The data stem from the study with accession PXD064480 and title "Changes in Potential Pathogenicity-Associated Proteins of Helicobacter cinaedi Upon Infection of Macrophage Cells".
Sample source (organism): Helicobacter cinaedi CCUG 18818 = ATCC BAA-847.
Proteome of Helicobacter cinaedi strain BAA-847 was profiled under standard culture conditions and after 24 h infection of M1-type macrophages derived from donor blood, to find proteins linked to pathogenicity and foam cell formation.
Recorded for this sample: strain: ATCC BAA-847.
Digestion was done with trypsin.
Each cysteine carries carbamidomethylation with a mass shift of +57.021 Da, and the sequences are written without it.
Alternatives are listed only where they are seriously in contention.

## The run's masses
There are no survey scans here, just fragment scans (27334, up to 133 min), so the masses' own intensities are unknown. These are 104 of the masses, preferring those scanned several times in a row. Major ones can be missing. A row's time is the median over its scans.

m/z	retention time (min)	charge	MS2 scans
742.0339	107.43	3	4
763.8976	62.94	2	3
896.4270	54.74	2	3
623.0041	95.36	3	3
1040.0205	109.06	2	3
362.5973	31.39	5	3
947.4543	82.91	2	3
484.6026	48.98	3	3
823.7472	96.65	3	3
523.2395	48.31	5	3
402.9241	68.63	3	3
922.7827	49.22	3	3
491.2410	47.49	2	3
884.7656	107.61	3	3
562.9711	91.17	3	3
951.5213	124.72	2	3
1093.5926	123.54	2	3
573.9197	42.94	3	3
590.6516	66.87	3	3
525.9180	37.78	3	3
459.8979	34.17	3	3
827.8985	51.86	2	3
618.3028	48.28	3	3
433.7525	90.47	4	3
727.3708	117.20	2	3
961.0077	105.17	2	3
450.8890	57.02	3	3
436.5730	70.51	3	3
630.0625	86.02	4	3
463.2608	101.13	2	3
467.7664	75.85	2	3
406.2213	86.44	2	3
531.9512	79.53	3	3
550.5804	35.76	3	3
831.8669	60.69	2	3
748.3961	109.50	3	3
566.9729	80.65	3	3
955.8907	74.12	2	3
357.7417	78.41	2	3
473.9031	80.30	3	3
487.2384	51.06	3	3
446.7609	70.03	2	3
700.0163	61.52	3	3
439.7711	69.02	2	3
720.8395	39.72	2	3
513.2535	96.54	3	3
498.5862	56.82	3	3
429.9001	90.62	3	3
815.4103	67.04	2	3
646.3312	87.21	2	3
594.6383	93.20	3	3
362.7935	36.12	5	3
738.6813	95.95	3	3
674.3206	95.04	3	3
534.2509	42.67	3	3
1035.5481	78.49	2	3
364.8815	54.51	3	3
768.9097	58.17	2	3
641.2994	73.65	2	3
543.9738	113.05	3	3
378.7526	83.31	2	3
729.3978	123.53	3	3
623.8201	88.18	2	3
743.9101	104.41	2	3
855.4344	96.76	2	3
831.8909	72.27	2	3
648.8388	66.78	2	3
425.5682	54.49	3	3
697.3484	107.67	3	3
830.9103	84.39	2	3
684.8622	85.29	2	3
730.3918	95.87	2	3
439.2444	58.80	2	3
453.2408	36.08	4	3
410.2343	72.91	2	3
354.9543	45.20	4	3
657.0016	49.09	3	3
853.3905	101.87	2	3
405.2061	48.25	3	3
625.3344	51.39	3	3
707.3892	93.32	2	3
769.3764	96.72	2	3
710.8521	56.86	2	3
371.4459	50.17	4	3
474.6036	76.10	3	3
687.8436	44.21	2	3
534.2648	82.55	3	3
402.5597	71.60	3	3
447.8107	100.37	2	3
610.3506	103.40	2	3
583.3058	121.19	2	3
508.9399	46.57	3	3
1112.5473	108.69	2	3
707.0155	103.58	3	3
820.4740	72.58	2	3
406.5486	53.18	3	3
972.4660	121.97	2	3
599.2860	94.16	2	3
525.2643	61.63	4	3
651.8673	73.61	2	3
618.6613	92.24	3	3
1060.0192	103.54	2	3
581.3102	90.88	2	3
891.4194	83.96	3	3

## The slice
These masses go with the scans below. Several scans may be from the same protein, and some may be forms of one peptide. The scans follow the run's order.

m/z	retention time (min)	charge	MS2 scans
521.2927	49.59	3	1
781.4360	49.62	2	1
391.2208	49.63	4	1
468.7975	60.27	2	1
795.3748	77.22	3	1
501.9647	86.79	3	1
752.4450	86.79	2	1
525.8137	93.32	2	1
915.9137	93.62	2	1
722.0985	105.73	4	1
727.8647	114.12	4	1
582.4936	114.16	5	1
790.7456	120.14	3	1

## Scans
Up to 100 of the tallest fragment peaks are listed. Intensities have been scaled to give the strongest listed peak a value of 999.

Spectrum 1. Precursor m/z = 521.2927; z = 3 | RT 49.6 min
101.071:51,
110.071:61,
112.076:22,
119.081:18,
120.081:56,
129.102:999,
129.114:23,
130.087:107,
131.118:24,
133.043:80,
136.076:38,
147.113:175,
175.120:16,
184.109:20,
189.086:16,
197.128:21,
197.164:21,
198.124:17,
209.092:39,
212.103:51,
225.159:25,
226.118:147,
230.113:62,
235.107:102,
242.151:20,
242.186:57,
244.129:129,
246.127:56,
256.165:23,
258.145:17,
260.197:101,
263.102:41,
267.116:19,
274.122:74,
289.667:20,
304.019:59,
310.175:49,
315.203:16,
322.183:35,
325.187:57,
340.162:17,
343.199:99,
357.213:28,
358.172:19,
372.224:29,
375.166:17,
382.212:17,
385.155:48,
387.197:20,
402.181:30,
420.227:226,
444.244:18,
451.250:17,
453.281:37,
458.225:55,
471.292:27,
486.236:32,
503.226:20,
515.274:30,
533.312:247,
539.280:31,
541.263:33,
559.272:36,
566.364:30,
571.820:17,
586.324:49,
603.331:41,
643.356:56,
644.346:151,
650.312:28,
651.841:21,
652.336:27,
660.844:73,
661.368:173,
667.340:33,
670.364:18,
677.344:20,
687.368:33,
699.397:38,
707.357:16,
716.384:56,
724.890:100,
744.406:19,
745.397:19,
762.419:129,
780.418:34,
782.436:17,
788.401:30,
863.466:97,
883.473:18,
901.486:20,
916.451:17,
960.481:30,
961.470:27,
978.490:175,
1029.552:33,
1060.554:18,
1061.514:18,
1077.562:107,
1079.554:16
What it could be: {"LKDKVDTTQLCLK": "99%"}
Protein: ATP-dependent RNA helicase (deaD, A0AAI8QGY4)
Marked peaks: 101.071 = imm Q, 129.102 = y1-H2O, 130.087 = y1-NH3, 133.043 = imm C(cam), 147.113 = y1, 212.103 = internal-TQ-H2O, 225.159 = b2-NH3, 230.113 = internal-TQ, 242.151 = internal-QL, 242.186 = b2, 244.129 = internal-KD, 246.127 = internal-LC-CO, 260.197 = y2, 274.122 = internal-LC, 343.199 = internal-DKV, 357.213 = b3, 372.224 = internal-KDK, 402.181 = internal-QLC, 420.227 = y3, 444.244 = internal-KVDT, 451.250 = b8^2, 458.225 = internal-DKVD, 471.292 = internal-KDKV, 503.226 = internal-TQLC, 533.312 = y4, 539.280 = y9^2, 566.364 = b5-H2O, 571.820 = b10^2, 603.331 = y10^2, 644.346 = y5-NH3, 651.841 = b11^2, 652.336 = y11-NH3^2, 660.844 = y11^2, 661.368 = y5, 699.397 = b6, 716.384 = y12-NH3^2, 724.890 = y12^2, 744.406 = y6-H2O, 745.397 = y6-NH3, 762.419 = y6, 782.436 = b7-H2O, 863.466 = y7, 960.481 = y8-H2O, 961.470 = y8-NH3, 978.490 = y8, 1029.552 = b9, 1077.562 = y9

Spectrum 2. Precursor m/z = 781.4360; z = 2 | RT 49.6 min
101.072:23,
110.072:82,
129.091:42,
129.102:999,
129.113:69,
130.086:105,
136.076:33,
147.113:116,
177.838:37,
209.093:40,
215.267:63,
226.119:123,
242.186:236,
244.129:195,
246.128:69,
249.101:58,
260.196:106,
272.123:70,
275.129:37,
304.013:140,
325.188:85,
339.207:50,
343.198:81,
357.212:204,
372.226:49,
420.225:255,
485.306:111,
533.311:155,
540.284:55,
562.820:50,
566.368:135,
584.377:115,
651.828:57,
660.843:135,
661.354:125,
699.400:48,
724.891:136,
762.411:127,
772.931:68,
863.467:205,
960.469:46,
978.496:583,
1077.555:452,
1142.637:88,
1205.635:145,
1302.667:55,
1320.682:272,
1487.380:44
Same neutral mass as scan 1, in a different charge state and at about the same time. Shared peaks include scan 1's y3, y4, y6, y7, y8, y9, y11^2 and y12^2.
What it could be: {"LKDKVDTTQLCLK": "99%"}
Protein: ATP-dependent RNA helicase (deaD, A0AAI8QGY4)
Marked peaks: 101.072 = imm Q, 129.102 = y1-H2O, 130.086 = y1-NH3, 147.113 = y1, 242.186 = b2, 244.129 = internal-KD, 260.196 = y2, 339.207 = b3-H2O, 343.198 = internal-DKV, 357.212 = b3, 372.226 = internal-KDK, 420.225 = y3, 485.306 = b4, 533.311 = y4, 562.820 = b10-H2O^2, 566.368 = b5-H2O, 584.377 = b5, 651.828 = b11^2, 660.843 = y11^2, 699.400 = b6, 724.891 = y12^2, 762.411 = y6, 863.467 = y7, 960.469 = y8-H2O, 978.496 = y8, 1077.555 = y9, 1142.637 = b10, 1205.635 = y10, 1302.667 = b11, 1320.682 = y11

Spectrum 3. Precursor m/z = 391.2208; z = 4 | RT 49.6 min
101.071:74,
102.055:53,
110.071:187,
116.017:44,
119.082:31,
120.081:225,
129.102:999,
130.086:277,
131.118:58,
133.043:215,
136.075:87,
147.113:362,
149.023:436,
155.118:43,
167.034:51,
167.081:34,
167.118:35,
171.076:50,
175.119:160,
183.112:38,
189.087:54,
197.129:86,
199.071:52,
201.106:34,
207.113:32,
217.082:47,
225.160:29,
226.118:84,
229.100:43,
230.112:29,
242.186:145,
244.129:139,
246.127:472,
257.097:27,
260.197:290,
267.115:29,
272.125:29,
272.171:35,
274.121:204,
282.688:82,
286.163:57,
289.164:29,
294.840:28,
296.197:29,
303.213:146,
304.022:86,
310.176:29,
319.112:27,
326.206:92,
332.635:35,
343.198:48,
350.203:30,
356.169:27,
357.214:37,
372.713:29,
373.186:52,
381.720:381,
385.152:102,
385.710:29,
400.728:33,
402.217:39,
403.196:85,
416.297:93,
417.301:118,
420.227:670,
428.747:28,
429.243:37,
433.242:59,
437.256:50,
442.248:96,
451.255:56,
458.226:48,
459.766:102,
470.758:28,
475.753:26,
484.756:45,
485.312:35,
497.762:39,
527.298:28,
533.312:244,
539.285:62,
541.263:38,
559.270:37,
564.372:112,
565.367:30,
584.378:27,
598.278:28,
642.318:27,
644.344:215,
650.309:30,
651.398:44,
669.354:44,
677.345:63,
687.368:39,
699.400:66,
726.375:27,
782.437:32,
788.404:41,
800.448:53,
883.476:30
Same neutral mass as scan 1, at another charge and at about the same time. Recurring here: that scan's b3, b6, b8^2, y1, y2, y3, y4 and y9^2.
What it could be: {"LKDKVDTTQLCLK": "99%"}
Protein: ATP-dependent RNA helicase (deaD, A0AAI8QGY4)
Marked peaks: 101.071 = imm Q, 129.102 = y1-H2O, 130.086 = y1-NH3, 133.043 = imm C(cam), 147.113 = y1, 225.160 = b2-NH3, 242.186 = b2, 260.197 = y2, 343.198 = internal-DKV, 350.203 = b6^2, 357.214 = b3, 372.713 = y6-H2O^2, 381.720 = y6^2, 400.728 = b7^2, 402.217 = y3-H2O, 403.196 = y3-NH3, 420.227 = y3, 442.248 = b8-H2O^2, 451.255 = b8^2, 458.226 = internal-DKVD, 485.312 = b4, 533.312 = y4, 539.285 = y9^2, 584.378 = b5, 644.344 = y5-NH3, 699.400 = b6, 782.437 = b7-H2O, 800.448 = b7, 883.476 = b8-H2O

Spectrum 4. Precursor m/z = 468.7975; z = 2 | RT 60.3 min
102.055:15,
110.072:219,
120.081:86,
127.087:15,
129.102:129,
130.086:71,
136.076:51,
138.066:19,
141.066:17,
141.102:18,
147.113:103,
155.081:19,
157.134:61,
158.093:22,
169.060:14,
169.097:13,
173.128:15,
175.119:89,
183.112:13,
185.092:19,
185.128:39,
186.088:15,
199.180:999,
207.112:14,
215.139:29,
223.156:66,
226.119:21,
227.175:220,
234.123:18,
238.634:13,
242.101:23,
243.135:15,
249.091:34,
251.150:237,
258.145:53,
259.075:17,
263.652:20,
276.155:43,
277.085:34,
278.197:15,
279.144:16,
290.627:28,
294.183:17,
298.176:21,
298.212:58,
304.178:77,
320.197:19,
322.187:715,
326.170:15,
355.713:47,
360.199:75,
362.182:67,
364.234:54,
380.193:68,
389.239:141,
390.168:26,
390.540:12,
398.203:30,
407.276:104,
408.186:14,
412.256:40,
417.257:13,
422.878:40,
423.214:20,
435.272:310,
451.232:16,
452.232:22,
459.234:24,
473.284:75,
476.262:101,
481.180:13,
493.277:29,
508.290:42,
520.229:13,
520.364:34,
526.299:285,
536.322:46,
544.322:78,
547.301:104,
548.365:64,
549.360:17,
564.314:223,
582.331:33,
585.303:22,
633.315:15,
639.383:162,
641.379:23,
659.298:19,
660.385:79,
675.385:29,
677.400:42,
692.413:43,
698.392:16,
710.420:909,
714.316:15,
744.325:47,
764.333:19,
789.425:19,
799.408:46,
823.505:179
What it could be: {"LIALHLEK": "99%"}
Protein: ATP-dependent RNA helicase (deaD, A0AAI8QGY4)
Marked peaks: 102.055 = imm E, 110.072 = imm H, 129.102 = y1-H2O, 130.086 = y1-NH3, 147.113 = y1, 157.134 = internal-IA-CO, 185.128 = internal-IA, 199.180 = a2, 215.139 = internal-LE-CO, 223.156 = internal-LH-CO, 227.175 = b2, 243.135 = internal-LE, 251.150 = internal-LH, 258.145 = y2-H2O, 263.652 = y4^2, 276.155 = y2, 298.212 = b3, 320.197 = y5^2, 322.187 = internal-ALH, 355.713 = y6^2, 362.182 = internal-HLE-H2O, 364.234 = internal-LHL, 380.193 = internal-HLE, 389.239 = y3, 412.256 = y7^2, 435.272 = internal-IALH, 493.277 = internal-LHLE, 508.290 = y4-H2O, 526.299 = y4, 639.383 = y5, 692.413 = y6-H2O, 710.420 = y6, 823.505 = y7

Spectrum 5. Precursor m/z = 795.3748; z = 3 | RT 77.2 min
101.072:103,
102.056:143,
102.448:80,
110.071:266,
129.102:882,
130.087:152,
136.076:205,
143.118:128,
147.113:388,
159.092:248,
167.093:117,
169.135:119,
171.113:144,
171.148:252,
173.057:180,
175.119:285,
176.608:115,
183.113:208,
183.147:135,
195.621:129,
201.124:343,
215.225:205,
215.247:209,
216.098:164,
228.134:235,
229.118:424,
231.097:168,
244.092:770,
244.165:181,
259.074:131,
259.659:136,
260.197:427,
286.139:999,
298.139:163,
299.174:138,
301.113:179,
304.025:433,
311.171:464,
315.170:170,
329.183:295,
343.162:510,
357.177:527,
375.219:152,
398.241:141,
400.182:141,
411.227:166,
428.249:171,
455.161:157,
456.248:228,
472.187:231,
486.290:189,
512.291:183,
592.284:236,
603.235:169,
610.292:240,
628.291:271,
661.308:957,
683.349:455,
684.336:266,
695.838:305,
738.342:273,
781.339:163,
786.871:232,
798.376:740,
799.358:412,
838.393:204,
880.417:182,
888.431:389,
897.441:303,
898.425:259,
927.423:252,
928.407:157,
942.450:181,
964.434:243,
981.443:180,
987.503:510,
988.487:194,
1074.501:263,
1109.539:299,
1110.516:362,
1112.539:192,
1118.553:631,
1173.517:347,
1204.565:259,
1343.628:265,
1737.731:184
What it could be: no peptide assigned

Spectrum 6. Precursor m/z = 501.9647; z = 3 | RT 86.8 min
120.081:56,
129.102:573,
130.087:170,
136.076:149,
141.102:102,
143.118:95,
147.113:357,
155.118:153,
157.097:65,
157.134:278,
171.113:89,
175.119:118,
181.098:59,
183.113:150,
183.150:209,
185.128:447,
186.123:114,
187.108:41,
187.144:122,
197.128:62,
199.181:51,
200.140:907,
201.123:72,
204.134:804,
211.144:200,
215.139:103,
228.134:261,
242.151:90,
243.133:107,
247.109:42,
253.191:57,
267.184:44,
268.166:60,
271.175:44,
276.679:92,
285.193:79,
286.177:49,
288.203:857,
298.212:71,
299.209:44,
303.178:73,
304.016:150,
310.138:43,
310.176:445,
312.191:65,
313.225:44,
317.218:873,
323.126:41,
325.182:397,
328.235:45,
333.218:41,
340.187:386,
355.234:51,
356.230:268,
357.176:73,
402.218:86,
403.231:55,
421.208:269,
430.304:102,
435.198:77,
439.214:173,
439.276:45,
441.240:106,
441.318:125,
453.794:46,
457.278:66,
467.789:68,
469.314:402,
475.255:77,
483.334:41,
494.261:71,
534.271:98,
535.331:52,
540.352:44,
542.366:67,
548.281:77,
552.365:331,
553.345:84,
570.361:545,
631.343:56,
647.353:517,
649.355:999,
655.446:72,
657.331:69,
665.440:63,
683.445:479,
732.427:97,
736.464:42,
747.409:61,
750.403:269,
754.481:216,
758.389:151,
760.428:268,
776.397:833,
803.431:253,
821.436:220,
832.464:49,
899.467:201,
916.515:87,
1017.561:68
What it could be: {"KGVAITLATPLEYK": "99%"}
Protein: ATP-dependent RNA helicase (deaD, A0AAI8QGY4)
Marked peaks: 129.102 = y1-H2O, 130.087 = y1-NH3, 136.076 = imm Y, 147.113 = y1, 186.123 = b2, 267.184 = b3-H2O, 268.166 = b3-NH3, 276.679 = b6-H2O^2, 285.193 = b3, 286.177 = internal-AIT, 310.176 = y2, 312.191 = internal-TPL, 325.182 = y5^2, 328.235 = a4, 333.218 = b7-H2O^2, 340.187 = internal-PLE, 356.230 = b4, 402.218 = y7-H2O^2, 421.208 = y3-H2O, 439.214 = y3, 441.318 = a5, 467.789 = b10-H2O^2, 469.314 = b5, 542.366 = a6, 570.361 = b6, 631.343 = y5-H2O, 649.355 = y5, 655.446 = a7, 665.440 = b7-H2O, 683.445 = b7, 736.464 = b8-H2O, 750.403 = y6, 754.481 = b8, 803.431 = y7-H2O, 821.436 = y7, 916.515 = y8-H2O, 1017.561 = y9-H2O
Another precursor seems to contribute: NIELMDIR/2 at m/z 502.27, with 175.119 = y1, 228.134 = b2, 288.203 = y2, 357.176 = b3, 403.231 = y3, 534.271 = y4, 647.353 = y5, 776.397 = y6

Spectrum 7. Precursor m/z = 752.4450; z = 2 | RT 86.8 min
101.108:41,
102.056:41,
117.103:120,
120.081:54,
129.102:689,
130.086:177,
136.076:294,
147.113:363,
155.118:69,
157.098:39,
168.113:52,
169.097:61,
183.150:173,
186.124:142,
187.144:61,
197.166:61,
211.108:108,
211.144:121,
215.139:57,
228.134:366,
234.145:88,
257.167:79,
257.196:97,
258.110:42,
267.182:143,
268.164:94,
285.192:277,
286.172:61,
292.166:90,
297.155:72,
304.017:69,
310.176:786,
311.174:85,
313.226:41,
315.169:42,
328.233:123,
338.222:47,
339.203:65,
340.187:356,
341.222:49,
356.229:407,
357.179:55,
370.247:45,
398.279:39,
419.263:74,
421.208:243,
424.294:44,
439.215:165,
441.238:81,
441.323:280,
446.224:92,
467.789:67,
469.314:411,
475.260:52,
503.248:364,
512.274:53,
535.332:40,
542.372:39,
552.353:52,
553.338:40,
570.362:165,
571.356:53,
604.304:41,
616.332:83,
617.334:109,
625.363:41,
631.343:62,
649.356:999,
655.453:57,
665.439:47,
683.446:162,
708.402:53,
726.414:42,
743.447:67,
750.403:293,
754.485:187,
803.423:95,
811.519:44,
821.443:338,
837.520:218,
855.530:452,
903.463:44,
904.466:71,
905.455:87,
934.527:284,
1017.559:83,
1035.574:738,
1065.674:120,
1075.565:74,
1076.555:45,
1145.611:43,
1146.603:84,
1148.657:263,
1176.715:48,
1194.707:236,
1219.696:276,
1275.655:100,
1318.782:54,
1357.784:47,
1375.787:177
The same neutral mass as scan 6, in a different charge state and at about the same time. Shared peaks include that scan's b7, b8, y1, y2, y3, y5, y6 and y7.
What it could be: {"KGVAITLATPLEYK": "99%"}
Protein: ATP-dependent RNA helicase (deaD, A0AAI8QGY4)
Marked peaks: 101.108 = a1, 102.056 = imm E, 129.102 = y1-H2O, 130.086 = y1-NH3, 136.076 = imm Y, 147.113 = y1, 157.098 = internal-GV, 168.113 = b2-H2O, 169.097 = b2-NH3, 183.150 = internal-PL-CO, 186.124 = b2, 187.144 = internal-IT-CO, 211.144 = internal-PL, 215.139 = internal-IT, 257.196 = a3, 267.182 = b3-H2O, 268.164 = b3-NH3, 285.192 = b3, 292.166 = y2-H2O, 310.176 = y2, 328.233 = a4, 338.222 = b4-H2O, 339.203 = b4-NH3, 340.187 = internal-PLE, 356.229 = b4, 419.263 = b9-H2O^2, 421.208 = y3-H2O, 439.215 = y3, 441.238 = internal-TPLE, 467.789 = b10-H2O^2, 469.314 = b5, 552.353 = b6-H2O, 553.338 = b6-NH3, 570.362 = b6, 631.343 = y5-H2O, 649.356 = y5, 655.453 = a7, 665.439 = b7-H2O, 683.446 = b7, 750.403 = y6, 754.485 = b8, 803.423 = y7-H2O, 821.443 = y7, 837.520 = b9-H2O, 855.530 = b9, 934.527 = y8, 1017.559 = y9-H2O, 1035.574 = y9, 1065.674 = b11, 1148.657 = y10, 1194.707 = b12, 1219.696 = y11, 1357.784 = b13, 1375.787 = y13
Another precursor seems to contribute: VQEAGITWIGPDSK/2 at m/z 750.89, with 228.134 = b2, 234.145 = y2, 357.179 = b3, 446.224 = y4, 503.248 = y5, 616.332 = y6, 903.463 = y8

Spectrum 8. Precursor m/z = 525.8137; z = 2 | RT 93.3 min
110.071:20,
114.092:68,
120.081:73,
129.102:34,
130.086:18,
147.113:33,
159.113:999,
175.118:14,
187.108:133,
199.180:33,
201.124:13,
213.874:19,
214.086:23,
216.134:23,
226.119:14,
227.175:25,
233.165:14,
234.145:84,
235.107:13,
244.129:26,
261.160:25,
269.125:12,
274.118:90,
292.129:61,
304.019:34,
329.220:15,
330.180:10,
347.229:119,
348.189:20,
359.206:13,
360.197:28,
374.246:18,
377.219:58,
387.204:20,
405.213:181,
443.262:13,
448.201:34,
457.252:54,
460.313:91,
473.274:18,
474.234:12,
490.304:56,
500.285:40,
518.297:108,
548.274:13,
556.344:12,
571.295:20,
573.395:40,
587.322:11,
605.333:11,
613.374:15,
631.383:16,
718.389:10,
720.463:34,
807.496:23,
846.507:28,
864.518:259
What it could be: unassigned

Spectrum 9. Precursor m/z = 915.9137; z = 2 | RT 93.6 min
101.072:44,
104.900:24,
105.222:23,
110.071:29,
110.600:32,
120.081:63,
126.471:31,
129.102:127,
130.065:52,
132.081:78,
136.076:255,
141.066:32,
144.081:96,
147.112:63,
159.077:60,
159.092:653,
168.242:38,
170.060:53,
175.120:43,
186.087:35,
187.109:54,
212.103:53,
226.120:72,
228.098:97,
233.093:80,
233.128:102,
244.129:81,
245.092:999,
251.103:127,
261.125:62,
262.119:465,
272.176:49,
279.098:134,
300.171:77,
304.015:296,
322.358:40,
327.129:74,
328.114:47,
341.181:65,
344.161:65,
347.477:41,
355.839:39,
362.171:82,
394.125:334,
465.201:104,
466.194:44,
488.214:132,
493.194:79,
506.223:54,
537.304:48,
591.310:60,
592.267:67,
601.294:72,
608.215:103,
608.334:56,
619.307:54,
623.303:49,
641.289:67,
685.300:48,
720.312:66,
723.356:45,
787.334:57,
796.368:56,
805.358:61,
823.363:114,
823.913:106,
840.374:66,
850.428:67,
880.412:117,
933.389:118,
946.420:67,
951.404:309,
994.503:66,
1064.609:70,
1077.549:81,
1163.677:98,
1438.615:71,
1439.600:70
What it could be: {"YDDVDKSQPYTGSIWG": "99%"}
Protein: ATP-dependent RNA helicase (deaD, A0AAI8QGY4)
Marked peaks: 101.072 = imm Q, 136.076 = imm Y, 159.092 = imm W, 251.103 = a2, 262.119 = y2, 279.098 = b2, 344.161 = internal-PYT-H2O, 362.171 = internal-PYT, 394.125 = b3, 465.201 = a4, 493.194 = b4, 506.223 = internal-PYTGS, 608.215 = b5, 619.307 = internal-PYTGSI, 685.300 = b12^2, 880.412 = y8, 933.389 = b8-H2O, 951.404 = b8, 1438.615 = b13-H2O, 1439.600 = b13-NH3

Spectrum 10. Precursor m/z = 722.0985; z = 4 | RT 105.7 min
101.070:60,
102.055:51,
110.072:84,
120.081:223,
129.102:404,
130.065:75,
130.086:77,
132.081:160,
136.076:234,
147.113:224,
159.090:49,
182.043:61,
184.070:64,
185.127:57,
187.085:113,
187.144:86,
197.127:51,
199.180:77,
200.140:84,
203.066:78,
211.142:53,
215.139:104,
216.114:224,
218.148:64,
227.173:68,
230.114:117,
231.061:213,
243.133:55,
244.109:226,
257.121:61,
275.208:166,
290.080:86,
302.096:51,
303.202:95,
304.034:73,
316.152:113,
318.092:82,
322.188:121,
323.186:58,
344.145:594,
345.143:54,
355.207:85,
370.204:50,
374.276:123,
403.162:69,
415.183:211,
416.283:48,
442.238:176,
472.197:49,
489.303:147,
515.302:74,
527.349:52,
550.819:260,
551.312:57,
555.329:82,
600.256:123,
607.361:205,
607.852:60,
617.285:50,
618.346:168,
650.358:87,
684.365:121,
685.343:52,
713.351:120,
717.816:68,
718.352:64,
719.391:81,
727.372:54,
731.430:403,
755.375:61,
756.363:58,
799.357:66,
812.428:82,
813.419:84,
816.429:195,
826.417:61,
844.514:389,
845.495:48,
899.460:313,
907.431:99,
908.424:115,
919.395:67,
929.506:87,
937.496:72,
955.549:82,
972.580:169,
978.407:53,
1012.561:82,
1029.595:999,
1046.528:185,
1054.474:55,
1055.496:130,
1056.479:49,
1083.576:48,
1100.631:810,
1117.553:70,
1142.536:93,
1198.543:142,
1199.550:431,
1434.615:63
What it could be: {"AKLTLCEITQEYSDDAFSQEISHAK with an M+1 precursor": "99%"}
Protein: ATP-dependent RNA helicase (deaD, A0AAI8QGY4)
Marked peaks: 101.070 = imm Q, 102.055 = imm E, 110.072 = imm H, 120.081 = imm F, 129.102 = y1-H2O, 130.086 = y1-NH3, 136.076 = imm Y, 147.113 = y1, 200.140 = b2, 218.148 = y2, 302.096 = internal-DDA, 318.092 = internal-SDD, 355.207 = y3, 403.162 = internal-LCE, 442.238 = y4, 527.349 = b5, 555.329 = y5, 684.365 = y6, 717.816 = y13^2, 799.357 = y14^2, 812.428 = y7, 816.429 = b7, 899.460 = y8, 919.395 = y16-NH3^2, 929.506 = b8, 1012.561 = b9-H2O, 1046.528 = y9, 1117.553 = y10

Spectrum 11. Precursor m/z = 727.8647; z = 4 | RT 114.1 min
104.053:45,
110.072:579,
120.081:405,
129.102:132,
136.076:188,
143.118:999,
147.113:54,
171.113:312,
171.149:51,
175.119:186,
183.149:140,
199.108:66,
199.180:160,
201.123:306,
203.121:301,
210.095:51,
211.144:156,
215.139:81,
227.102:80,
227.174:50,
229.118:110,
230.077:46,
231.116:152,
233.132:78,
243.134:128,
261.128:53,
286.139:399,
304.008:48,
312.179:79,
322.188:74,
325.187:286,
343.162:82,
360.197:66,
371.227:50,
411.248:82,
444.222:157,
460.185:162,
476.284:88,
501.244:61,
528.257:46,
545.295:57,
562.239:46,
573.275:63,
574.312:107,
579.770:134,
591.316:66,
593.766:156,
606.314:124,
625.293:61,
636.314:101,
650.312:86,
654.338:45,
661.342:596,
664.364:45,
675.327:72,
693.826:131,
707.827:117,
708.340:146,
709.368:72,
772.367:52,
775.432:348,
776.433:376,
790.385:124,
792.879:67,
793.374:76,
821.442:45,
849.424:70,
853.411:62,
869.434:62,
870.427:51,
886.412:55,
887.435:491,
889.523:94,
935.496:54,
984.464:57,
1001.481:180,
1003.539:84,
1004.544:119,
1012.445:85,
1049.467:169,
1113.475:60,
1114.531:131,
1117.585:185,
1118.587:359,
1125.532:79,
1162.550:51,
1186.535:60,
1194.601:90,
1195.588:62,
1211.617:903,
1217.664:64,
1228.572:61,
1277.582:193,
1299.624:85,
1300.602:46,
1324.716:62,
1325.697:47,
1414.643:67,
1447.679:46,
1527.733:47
What it could be: {"GLDISDVSHVFNYHIPLNPESYVHR": "99%"}
Protein: ATP-dependent RNA helicase (deaD, A0AAI8QGY4)
Marked peaks: 110.072 = imm H, 120.081 = imm F, 136.076 = imm Y, 143.118 = a2, 171.113 = b2, 175.119 = y1, 183.149 = internal-IP-CO, 199.108 = internal-PE-CO, 201.123 = internal-IS, 211.144 = internal-IP, 227.102 = internal-PE, 229.118 = internal-LD, 286.139 = b3, 312.179 = y2, 325.187 = internal-PLN, 411.248 = y3, 444.222 = y7^2, 501.244 = y8^2, 528.257 = internal-NYHI, 562.239 = internal-FNYH, 574.312 = y4, 606.314 = y10^2, 654.338 = y11-NH3^2, 661.342 = y5, 772.367 = y6-H2O, 790.385 = y6, 792.879 = b14^2, 793.374 = b14^2 iso1, 849.424 = b15^2, 869.434 = y7-H2O, 887.435 = y7, 984.464 = y8-NH3, 1001.481 = y8, 1194.601 = y10-NH3, 1211.617 = y10, 1324.716 = y11, 1447.679 = b13

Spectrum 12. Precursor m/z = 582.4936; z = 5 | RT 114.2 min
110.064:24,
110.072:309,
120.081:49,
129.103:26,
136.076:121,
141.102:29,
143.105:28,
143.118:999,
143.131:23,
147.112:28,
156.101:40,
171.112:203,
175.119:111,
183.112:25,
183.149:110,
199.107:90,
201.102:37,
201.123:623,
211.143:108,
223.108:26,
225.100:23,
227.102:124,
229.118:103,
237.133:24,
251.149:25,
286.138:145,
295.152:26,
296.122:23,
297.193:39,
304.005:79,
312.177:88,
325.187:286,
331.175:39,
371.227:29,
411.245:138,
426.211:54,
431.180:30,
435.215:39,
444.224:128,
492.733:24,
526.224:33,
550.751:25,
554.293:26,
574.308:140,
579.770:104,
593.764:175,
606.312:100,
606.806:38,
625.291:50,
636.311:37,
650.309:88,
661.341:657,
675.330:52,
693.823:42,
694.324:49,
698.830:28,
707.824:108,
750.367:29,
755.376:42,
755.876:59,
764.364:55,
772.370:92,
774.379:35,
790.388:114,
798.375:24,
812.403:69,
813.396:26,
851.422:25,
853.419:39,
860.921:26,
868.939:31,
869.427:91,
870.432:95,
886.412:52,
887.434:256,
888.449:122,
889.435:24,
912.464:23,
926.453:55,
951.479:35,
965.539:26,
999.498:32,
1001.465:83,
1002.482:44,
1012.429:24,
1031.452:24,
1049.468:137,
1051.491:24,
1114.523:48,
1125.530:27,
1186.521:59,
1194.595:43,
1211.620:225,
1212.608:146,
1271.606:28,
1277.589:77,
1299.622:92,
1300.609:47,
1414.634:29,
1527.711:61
The same neutral mass as scan 11, in a different charge state and at about the same time. The peaks in common include scan 11's y4, y5, y6, y7, y7^2, y8, y10 and y10^2.
What it could be: {"GLDISDVSHVFNYHIPLNPESYVHR": "90%"}
Protein: ATP-dependent RNA helicase (deaD, A0AAI8QGY4)
Marked peaks: 110.072 = imm H, 120.081 = imm F, 136.076 = imm Y, 143.118 = a2, 171.112 = b2, 175.119 = y1, 183.112 = internal-IS-H2O, 183.149 = internal-IP-CO, 199.107 = internal-PE-CO, 201.123 = internal-IS, 211.143 = internal-IP, 225.100 = internal-SH, 227.102 = internal-PE, 229.118 = internal-LD, 237.133 = internal-HV, 251.149 = internal-HI, 286.138 = b3, 295.152 = y2-NH3, 312.177 = y2, 325.187 = internal-PLN, 331.175 = y5^2, 411.245 = y3, 431.180 = internal-DISD, 435.215 = y7-H2O^2, 444.224 = y7^2, 492.733 = y8-NH3^2, 574.308 = y4, 606.312 = y10^2, 661.341 = y5, 772.370 = y6-H2O, 790.388 = y6, 860.921 = y14-H2O^2, 869.427 = y7-H2O, 870.432 = y7-H2O iso1, 887.434 = y7, 889.435 = b16-NH3^2, 1001.465 = y8, 1194.595 = y10-NH3, 1211.620 = y10

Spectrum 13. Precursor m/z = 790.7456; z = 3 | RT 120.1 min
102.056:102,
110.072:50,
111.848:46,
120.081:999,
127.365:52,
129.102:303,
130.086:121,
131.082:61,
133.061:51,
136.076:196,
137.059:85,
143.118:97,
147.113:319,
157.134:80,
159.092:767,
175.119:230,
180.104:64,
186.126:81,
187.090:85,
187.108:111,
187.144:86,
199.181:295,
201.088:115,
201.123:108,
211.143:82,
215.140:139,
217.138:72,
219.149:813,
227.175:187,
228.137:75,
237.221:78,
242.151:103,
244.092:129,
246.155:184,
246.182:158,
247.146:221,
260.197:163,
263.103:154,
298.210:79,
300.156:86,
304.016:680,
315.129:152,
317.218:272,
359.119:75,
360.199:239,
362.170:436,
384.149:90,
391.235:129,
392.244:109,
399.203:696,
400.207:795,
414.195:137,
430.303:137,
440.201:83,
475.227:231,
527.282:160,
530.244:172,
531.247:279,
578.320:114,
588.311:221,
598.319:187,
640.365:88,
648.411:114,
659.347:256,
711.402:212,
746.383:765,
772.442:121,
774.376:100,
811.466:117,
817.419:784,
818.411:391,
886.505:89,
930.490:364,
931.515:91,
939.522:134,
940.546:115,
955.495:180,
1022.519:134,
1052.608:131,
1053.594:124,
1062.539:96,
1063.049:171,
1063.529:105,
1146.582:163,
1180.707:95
What it could be: none found

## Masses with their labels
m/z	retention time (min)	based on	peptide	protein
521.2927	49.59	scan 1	LKDKVDTTQLCLK	deaD
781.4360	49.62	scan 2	LKDKVDTTQLCLK	deaD
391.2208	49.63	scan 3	LKDKVDTTQLCLK	deaD
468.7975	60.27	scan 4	LIALHLEK	deaD
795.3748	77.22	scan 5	unknown	-
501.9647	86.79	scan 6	KGVAITLATPLEYK	deaD
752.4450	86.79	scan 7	KGVAITLATPLEYK	deaD
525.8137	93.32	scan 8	unknown	-
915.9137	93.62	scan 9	YDDVDKSQPYTGSIWG	deaD
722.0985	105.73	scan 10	AKLTLCEITQEYSDDAFSQEISHAK with an M+1 precursor	deaD
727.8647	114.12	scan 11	GLDISDVSHVFNYHIPLNPESYVHR	deaD
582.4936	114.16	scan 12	GLDISDVSHVFNYHIPLNPESYVHR	deaD
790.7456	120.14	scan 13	unknown	-

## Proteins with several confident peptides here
- Scans 1, 2, 3, 4, 6, 7, 9, 10, 11 and 12: 6 peptides of ATP-dependent RNA helicase (deaD, A0AAI8QGY4). These scans cover residues 318-342, 352-365, 376-400, 412-432 and 498-513 of its 513 residues.